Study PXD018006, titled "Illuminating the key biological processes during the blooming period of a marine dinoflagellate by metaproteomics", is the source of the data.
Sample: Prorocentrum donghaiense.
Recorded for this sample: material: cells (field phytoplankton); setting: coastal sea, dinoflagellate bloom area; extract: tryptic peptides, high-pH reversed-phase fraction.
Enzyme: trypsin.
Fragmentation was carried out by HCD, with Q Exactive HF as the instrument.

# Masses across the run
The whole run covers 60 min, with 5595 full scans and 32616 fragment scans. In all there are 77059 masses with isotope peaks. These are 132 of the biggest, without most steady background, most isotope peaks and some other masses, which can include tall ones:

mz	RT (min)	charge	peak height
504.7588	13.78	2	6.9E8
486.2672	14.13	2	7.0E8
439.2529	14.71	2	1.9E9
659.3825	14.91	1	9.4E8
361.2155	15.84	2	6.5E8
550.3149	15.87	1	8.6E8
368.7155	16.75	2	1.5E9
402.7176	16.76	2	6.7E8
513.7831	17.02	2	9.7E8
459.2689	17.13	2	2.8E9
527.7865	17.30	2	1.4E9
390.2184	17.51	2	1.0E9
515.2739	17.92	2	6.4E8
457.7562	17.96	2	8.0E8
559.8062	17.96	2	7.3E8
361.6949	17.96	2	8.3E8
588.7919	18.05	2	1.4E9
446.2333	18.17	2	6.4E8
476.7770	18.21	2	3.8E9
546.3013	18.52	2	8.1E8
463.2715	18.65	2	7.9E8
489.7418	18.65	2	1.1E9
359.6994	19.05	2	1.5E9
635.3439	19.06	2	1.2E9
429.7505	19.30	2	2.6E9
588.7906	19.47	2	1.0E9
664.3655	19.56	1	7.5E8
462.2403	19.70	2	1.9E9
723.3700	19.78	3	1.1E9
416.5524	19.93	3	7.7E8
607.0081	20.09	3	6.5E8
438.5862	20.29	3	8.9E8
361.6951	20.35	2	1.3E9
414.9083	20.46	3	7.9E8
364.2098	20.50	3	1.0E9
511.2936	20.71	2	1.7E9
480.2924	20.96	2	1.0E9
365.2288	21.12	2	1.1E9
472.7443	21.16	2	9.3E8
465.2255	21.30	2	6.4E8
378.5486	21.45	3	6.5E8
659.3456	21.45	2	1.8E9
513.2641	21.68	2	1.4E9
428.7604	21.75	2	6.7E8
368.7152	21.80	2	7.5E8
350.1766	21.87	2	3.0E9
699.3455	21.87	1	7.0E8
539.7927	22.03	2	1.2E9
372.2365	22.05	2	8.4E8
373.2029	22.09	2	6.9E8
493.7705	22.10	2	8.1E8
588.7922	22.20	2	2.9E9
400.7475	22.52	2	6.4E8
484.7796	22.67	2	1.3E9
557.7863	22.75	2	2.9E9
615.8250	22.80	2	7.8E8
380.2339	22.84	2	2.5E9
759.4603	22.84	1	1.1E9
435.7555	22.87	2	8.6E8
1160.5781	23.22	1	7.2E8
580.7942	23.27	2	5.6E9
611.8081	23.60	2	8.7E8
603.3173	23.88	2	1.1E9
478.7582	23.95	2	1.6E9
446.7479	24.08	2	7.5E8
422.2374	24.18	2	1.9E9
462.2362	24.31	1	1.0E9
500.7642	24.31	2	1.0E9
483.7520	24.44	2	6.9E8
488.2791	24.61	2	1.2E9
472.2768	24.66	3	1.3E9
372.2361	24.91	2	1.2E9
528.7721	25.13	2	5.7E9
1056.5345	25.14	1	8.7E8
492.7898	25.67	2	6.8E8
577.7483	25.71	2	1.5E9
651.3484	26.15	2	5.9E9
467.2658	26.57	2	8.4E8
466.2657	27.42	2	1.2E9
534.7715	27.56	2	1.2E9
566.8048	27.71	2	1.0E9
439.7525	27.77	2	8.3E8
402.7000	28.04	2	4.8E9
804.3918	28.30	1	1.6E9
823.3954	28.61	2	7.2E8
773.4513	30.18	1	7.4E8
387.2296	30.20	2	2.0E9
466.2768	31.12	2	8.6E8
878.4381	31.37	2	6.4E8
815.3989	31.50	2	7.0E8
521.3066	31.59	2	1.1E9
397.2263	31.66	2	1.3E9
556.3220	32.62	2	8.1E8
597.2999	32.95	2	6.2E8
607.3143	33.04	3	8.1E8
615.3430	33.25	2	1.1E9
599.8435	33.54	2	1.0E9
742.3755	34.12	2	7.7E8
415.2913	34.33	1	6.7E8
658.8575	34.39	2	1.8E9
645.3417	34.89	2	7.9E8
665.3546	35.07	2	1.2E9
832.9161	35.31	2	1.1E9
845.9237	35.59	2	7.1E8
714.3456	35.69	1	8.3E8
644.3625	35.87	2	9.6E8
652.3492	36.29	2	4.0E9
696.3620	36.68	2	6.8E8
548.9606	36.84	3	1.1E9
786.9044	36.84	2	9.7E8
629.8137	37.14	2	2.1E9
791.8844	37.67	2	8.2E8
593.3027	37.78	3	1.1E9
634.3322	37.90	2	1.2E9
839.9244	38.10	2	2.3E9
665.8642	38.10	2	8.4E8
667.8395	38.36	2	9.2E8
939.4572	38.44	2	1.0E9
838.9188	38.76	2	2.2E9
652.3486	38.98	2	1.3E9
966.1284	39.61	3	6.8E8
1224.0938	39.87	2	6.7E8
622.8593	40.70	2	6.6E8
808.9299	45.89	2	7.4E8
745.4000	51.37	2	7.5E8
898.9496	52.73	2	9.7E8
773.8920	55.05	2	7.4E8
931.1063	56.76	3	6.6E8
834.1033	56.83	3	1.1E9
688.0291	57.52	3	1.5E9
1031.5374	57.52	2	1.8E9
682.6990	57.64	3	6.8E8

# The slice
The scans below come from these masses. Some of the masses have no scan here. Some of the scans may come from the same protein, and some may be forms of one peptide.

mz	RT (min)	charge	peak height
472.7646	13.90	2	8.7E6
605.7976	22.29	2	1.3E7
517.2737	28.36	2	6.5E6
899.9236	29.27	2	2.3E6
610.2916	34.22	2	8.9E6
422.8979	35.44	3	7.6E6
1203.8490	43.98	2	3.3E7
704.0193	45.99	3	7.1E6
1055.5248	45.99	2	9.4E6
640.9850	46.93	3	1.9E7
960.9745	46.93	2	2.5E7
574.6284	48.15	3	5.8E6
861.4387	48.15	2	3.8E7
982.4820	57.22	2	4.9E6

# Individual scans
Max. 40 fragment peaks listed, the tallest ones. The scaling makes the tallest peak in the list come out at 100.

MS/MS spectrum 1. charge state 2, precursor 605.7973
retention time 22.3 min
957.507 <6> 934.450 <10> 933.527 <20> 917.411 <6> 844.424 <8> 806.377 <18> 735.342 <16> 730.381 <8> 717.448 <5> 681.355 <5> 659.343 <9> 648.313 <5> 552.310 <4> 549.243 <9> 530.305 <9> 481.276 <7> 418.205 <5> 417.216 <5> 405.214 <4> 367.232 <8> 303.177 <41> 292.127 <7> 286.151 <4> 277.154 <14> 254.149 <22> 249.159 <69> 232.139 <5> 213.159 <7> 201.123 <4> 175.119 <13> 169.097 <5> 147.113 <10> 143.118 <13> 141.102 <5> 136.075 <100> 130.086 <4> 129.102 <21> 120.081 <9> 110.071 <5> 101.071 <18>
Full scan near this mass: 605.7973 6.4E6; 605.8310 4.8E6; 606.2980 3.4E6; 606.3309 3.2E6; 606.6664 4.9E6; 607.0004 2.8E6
Fragment assignments: 175.119 = y1 +R, 303.177 = y2 +Q, 418.205 = y3 +D, 549.243 = y4 +M, 648.313 = y5 +V, 735.342 = y6 +S, 806.377 = y7 +A, 934.450 = y8 +Q, 277.154 = b2 +LY, 405.214 = b3 +Q, 286.151 = y2-17, 917.411 = y8-17, 249.159 = a2, 292.127 = int YQ, 101.071 = Imm-Q, 136.075 = Imm-Y
Likeliest peptide: LYQASVMDQR - confident, 99%

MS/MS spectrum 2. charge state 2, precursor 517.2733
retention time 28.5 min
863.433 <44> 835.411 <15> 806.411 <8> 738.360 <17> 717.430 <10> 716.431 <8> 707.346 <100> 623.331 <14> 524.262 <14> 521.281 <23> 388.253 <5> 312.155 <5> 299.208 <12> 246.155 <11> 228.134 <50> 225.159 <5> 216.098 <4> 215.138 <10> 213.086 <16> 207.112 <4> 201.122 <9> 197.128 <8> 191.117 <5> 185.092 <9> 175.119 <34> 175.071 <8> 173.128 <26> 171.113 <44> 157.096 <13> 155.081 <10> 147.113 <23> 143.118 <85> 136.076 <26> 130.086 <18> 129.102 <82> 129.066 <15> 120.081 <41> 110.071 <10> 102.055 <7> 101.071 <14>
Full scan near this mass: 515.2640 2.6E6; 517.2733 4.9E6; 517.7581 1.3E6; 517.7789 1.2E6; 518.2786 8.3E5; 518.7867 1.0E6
Fragment assignments: 175.119 = y1 +R, 246.155 = y2 +A, 521.281 = y4 +FQ, 707.346 = y6 +GE, 806.411 = y7 +V, 863.433 = y8 +G, 171.113 = b2 +GL, 228.134 = b3 +G, 143.118 = a2, 129.102 = int GV-28, 157.096 = int GV, 101.071 = Imm-Q, 102.055 = Imm-E, 120.081 = Imm-F
Likeliest peptide: GLGVGEFQAR - confident, 99%

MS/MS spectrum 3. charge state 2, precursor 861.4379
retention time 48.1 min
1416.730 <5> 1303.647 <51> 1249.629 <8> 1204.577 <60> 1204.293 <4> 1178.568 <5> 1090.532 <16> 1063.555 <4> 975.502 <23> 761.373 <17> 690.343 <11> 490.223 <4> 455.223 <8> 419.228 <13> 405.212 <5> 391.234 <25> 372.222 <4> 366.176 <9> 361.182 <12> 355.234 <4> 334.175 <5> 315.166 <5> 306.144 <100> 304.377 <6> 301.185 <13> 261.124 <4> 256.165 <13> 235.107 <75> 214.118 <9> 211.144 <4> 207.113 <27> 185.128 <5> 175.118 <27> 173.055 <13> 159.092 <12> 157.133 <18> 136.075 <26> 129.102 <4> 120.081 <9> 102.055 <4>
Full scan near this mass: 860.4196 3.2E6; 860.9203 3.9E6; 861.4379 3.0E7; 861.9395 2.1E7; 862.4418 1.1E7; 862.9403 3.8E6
Fragment assignments: 175.118 = y1 +R, 361.182 = y3 +AD, 490.223 = y4 +E, 690.343 = y6 +SI, 761.373 = y7 +A, 975.502 = y9 +LT, 1090.532 = y10 +D, 1204.577 = y11 +N, 1303.647 = y12 +V, 1416.730 = y13 +I, 235.107 = b2 +YA, 306.144 = b3 +A, 419.228 = b4 +I, 207.113 = a2, 391.234 = a4, 157.133 = int AI-28, 185.128 = int AI, 214.118 = int VN, 256.165 = int AAI, 355.234 = int AAIV, 102.055 = Imm-E, 136.075 = Imm-Y
Likeliest peptide: YAAIVNDLTASIEADR - confident, 99%

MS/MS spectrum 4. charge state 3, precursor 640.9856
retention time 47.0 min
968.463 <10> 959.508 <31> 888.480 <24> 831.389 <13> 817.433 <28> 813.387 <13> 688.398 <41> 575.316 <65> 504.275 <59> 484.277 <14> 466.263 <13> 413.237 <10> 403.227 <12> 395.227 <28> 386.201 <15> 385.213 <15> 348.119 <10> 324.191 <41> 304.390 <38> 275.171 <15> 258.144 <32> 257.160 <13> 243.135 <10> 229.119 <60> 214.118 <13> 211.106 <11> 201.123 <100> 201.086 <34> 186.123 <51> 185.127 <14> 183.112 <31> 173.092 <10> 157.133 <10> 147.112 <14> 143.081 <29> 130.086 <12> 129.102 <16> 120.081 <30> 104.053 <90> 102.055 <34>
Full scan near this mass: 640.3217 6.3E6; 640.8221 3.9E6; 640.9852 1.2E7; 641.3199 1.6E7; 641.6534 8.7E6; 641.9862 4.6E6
Fragment assignments: 147.112 = y1 +K, 275.171 = y2 +Q, 403.227 = y3 +Q, 504.275 = y4 +T, 575.316 = y5 +A, 688.398 = y6 +L, 817.433 = y7 +E, 888.480 = y8 +A, 959.508 = y9 +A, 229.119 = b2 +EV, 413.237 = b4 +IA, 484.277 = b5 +A, 831.389 = b8 +MDT, 129.102 = y1-18, 130.086 = y1-17, 257.160 = y2-18, 258.144 = y2-17, 386.201 = y3-17, 211.106 = b2-18, 324.191 = b3-18, 395.227 = b4-18, 466.263 = b5-18, 813.387 = b8-18, 102.055 = a1, 201.123 = a2, 143.081 = int AA, 157.133 = int IA-28, 173.092 = int AT, 185.127 = int IA, 201.086 = int AE, 243.135 = int EL, 348.119 = int MDT, 104.053 = Imm-M
Likeliest peptide: EVIAAMDTMAAELATQQK - confident, 99%

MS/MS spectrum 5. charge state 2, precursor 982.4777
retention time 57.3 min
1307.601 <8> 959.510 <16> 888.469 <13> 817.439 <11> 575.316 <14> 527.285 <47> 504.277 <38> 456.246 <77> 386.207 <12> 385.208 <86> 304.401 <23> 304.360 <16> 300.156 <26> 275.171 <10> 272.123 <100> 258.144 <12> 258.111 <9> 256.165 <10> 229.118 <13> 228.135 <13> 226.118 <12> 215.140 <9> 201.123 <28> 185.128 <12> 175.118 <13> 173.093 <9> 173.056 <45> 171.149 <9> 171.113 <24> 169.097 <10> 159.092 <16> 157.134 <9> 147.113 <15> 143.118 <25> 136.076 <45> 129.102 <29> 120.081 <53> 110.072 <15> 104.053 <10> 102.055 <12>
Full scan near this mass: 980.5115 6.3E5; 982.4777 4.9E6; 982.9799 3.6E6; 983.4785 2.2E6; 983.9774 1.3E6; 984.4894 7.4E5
Compared with scan 4, this peptide measures about 43.01 Da heavier. Recurring here: scan 4's y1, y2, y4, y5, y7, y8 and y9. Shifted by that mass: that scan's b2 to 272.123, b4 to 456.246, b5 to 527.285.
Fragment assignments: 147.113 = y1 +K, 275.171 = y2 +Q, 504.277 = y4 +TQ, 575.316 = y5 +A, 817.439 = y7 +EL, 888.469 = y8 +A, 959.510 = y9 +A, 173.056 = b1 +[Carbamyl]-E, 272.123 = b2 +V, 385.208 = b3 +I, 456.246 = b4 +A, 527.285 = b5 +A, 129.102 = y1-18, 258.144 = y2-17, 386.207 = y3-17, 157.134 = int IA-28, 173.093 = int AT, 185.128 = int IA, 256.165 = int IAA, 102.055 = Imm-E, 104.053 = Imm-M
Likeliest peptide: [Carbamyl]-EVIAAMDTMAAELATQQK - fairly confident, 90%

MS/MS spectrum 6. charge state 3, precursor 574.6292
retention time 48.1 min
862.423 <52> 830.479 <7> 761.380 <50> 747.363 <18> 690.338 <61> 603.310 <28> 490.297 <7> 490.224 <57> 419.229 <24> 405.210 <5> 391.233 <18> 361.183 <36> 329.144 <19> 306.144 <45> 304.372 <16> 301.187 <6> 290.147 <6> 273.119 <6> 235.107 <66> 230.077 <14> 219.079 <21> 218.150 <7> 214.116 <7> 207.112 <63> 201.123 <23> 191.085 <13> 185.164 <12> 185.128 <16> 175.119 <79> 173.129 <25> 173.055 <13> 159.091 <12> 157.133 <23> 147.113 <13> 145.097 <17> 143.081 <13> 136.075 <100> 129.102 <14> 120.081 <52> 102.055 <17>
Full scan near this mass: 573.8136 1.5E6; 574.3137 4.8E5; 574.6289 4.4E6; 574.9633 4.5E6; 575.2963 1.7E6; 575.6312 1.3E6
The same neutral mass as scan 3, at another charge and at about the same time. Recurring here: that scan's b2, b3, b4, y1, y3, y4, y6 and y7.
Fragment assignments: 175.119 = y1 +R, 290.147 = y2 +D, 361.183 = y3 +A, 490.224 = y4 +E, 603.310 = y5 +I, 690.338 = y6 +S, 761.380 = y7 +A, 862.423 = y8 +T, 235.107 = b2 +YA, 306.144 = b3 +A, 419.229 = b4 +I, 747.363 = b7 +VND, 273.119 = y2-17, 207.112 = a2, 391.233 = a4, 143.081 = int AA, 157.133 = int AI-28, 173.129 = int SI-28, 185.128 = int AI, 201.123 = int SI, 214.116 = int VN, 230.077 = int ND, 329.144 = int VND, 102.055 = Imm-E, 136.075 = Imm-Y
Likeliest peptide: YAAIVNDLTASIEADR - confident, 99%

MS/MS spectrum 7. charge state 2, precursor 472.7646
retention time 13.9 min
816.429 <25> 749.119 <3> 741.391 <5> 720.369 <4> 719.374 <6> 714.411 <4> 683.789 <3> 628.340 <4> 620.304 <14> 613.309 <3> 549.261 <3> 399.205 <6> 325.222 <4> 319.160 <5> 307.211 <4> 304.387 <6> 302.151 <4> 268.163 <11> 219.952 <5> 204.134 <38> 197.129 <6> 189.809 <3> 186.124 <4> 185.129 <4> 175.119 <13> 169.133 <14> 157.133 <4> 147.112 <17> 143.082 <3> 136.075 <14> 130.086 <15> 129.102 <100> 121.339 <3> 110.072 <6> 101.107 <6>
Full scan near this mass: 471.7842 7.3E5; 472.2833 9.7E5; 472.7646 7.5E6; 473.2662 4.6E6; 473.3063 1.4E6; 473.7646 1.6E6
Fragment assignments: 147.112 = y1 +K, 204.134 = y2 +G, 319.160 = y3 +D, 549.261 = y5 +MV, 620.304 = y6 +A, 719.374 = y7 +V, 816.429 = y8 +P, 325.222 = b3 +KPV, 741.391 = b7, 129.102 = y1-18, 130.086 = y1-17, 186.124 = y2-18, 307.211 = b3-18, 101.107 = a1, 268.163 = int PVA, 302.151 = int VAM, 399.205 = int PVAM
Likeliest peptide: KPVAMVDGK - confident, 99%

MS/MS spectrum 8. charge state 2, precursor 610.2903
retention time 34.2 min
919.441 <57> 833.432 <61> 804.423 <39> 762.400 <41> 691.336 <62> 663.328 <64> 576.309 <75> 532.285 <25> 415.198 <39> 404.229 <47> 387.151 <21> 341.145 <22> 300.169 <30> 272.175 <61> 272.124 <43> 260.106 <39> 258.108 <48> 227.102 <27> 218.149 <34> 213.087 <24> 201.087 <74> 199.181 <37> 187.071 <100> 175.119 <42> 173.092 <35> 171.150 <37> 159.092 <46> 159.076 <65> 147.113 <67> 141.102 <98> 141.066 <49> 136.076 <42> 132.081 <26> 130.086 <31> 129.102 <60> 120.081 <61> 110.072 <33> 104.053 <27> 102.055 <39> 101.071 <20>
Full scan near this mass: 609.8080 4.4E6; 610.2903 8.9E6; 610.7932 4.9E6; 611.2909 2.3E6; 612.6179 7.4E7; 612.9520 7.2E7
Fragment assignments: 147.113 = y1 +K, 218.149 = y2 +A, 404.229 = y3 +W, 532.285 = y4 +Q, 663.328 = y5 +M, 762.400 = y6 +V, 833.432 = y7 +A, 187.071 = b2 +AD, 258.108 = b3 +A, 387.151 = b4 +E, 129.102 = y1-18, 130.086 = y1-17, 159.076 = a2, 272.124 = int AEA, 101.071 = Imm-Q, 102.055 = Imm-E, 104.053 = Imm-M, 159.092 = Imm-W
Likeliest peptide: ADAEAVMQWAK - confident, 99%

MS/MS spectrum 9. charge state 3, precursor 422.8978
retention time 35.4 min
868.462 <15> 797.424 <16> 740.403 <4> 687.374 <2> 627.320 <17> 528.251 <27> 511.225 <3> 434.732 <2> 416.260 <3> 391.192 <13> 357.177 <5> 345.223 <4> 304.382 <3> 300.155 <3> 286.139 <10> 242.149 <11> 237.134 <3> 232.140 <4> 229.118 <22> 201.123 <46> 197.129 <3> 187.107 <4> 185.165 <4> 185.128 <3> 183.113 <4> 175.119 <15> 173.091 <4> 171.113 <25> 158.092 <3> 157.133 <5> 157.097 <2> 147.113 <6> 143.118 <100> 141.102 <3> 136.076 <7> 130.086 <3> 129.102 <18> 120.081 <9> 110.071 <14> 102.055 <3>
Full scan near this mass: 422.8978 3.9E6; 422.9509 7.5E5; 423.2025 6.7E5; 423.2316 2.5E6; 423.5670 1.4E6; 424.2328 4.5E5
Fragment assignments: 175.119 = y1 +R, 391.192 = y3 +SE, 528.251 = y4 +H, 627.320 = y5 +V, 740.403 = y6 +L, 797.424 = y7 +G, 868.462 = y8 +A, 434.732 = y8^2+, 171.113 = b2 +GL, 286.139 = b3 +D, 158.092 = y1-17, 511.225 = y4-17, 143.118 = a2, 157.133 = int LA-28, 185.128 = int LA, 201.123 = int LD-28, 229.118 = int LD, 237.134 = int VH, 242.149 = int LAG, 300.155 = int DLA, 357.177 = int DLAG, 102.055 = Imm-E, 110.071 = Imm-H
Likeliest peptide: GLDLAGLVHSER - confident, 99%

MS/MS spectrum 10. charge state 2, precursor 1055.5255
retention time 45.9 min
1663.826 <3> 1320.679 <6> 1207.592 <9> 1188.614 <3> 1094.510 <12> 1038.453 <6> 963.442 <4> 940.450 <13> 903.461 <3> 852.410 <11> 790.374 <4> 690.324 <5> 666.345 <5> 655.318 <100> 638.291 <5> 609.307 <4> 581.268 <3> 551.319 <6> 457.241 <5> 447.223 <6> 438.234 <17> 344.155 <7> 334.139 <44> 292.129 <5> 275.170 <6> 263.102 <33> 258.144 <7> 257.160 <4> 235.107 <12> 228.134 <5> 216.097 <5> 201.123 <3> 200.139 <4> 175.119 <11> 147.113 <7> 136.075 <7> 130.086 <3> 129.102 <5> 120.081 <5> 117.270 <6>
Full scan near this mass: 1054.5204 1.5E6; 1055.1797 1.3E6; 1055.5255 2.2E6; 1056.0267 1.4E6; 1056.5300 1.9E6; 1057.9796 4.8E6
Fragment assignments: 147.113 = y1 +K, 275.170 = y2 +Q, 438.234 = y3 +Y, 551.319 = y4 +I, 666.345 = y5 +D, 852.410 = y7 +GE, 1094.510 = y9 +NQ, 1207.592 = y10 +L, 1320.679 = y11 +L, 1663.826 = y14 +SQQ, 263.102 = b2 +DF, 334.139 = b3 +A, 447.223 = b4 +I, 790.374 = b7 +SQQ, 903.461 = b8 +L, 129.102 = y1-18, 130.086 = y1-17, 257.160 = y2-18, 258.144 = y2-17, 963.442 = y8-17, 235.107 = a2, 200.139 = int LN-28, 201.123 = int IS, 216.097 = int SQ, 228.134 = int LN, 292.129 = int YQ, 344.155 = int SQQ, 457.241 = int ISQQ, 120.081 = Imm-F, 136.075 = Imm-Y
Likeliest peptide: DFAISQQLLNQGEDIYQK - confident, 99%

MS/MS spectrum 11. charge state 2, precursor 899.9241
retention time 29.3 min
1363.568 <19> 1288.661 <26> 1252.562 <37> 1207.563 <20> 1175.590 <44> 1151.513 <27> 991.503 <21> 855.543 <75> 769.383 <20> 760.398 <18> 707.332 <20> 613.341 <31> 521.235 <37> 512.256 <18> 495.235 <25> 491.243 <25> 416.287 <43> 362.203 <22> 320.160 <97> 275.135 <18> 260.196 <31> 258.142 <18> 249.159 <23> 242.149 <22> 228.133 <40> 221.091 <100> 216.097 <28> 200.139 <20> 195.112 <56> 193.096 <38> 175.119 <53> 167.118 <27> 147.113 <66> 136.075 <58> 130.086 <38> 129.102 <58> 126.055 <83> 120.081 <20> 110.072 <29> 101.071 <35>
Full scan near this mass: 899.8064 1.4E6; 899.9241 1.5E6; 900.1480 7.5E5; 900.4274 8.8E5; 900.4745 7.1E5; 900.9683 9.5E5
Fragment assignments: 147.113 = y1 +K, 521.235 = y4 +MNE, 707.332 = y6 +SV, 1151.513 = y10, 1252.562 = y11 +T, 221.091 = b2 +GY, 320.160 = b3 +V, 129.102 = y1-18, 130.086 = y1-17, 258.142 = y2-18, 193.096 = a2, 362.203 = int YVV, 101.071 = Imm-Q, 136.075 = Imm-Y
Likeliest peptide: GYVVQTGMQQSVMNEK - fairly confident, 90%

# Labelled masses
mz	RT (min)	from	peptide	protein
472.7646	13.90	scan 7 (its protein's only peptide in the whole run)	KPVAMVDGK	Protochlorophyllide reductase (A0ABN9TK97) (rests on one peptide)
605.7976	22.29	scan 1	LYQASVMDQR	NADP-dependent oxidoreductase domain-containing protein (A0ABN9P765)
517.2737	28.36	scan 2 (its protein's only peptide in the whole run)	GLGVGEFQAR	Peroxiredoxin-like 2 activated in M-CSF stimulated monocytes (A0ABN9QMX4) (rests on one peptide)
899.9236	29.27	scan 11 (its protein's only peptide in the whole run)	GYVVQTGMQQSVMNEK	cGMP-dependent protein kinase (A0ABN9V3C5) (rests on one peptide)
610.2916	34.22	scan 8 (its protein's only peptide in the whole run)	ADAEAVMQWAK	Uncharacterized protein (A0ABN9S040) (rests on one peptide)
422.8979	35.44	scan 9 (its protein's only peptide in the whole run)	GLDLAGLVHSER	Metalloendopeptidase (A0ABN9U100) (rests on one peptide)
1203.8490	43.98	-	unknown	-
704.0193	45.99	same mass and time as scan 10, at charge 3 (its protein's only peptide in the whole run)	DFAISQQLLNQGEDIYQK	GST C-terminal domain-containing protein (A0ABN9PQX9) (rests on one peptide)
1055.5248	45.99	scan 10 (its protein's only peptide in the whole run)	DFAISQQLLNQGEDIYQK	GST C-terminal domain-containing protein (A0ABN9PQX9) (rests on one peptide)
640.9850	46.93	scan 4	EVIAAMDTMAAELATQQK	NADP-dependent oxidoreductase domain-containing protein (A0ABN9P765)
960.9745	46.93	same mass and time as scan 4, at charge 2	EVIAAMDTMAAELATQQK	NADP-dependent oxidoreductase domain-containing protein (A0ABN9P765)
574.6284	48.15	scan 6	YAAIVNDLTASIEADR	NADP-dependent oxidoreductase domain-containing protein (A0ABN9P765)
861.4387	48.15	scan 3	YAAIVNDLTASIEADR	NADP-dependent oxidoreductase domain-containing protein (A0ABN9P765)
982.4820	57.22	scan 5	[Carbamyl]-EVIAAMDTMAAELATQQK	NADP-dependent oxidoreductase domain-containing protein (A0ABN9P765)

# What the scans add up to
- Scans 1, 3, 4, 5 and 6: 3 peptides of NADP-dependent oxidoreductase domain-containing protein (PCOR1329_LOCUS298, A0ABN9P765, Prorocentrum cordatum). These scans cover residues 420-437, 512-521 and 600-615 of its 994 residues.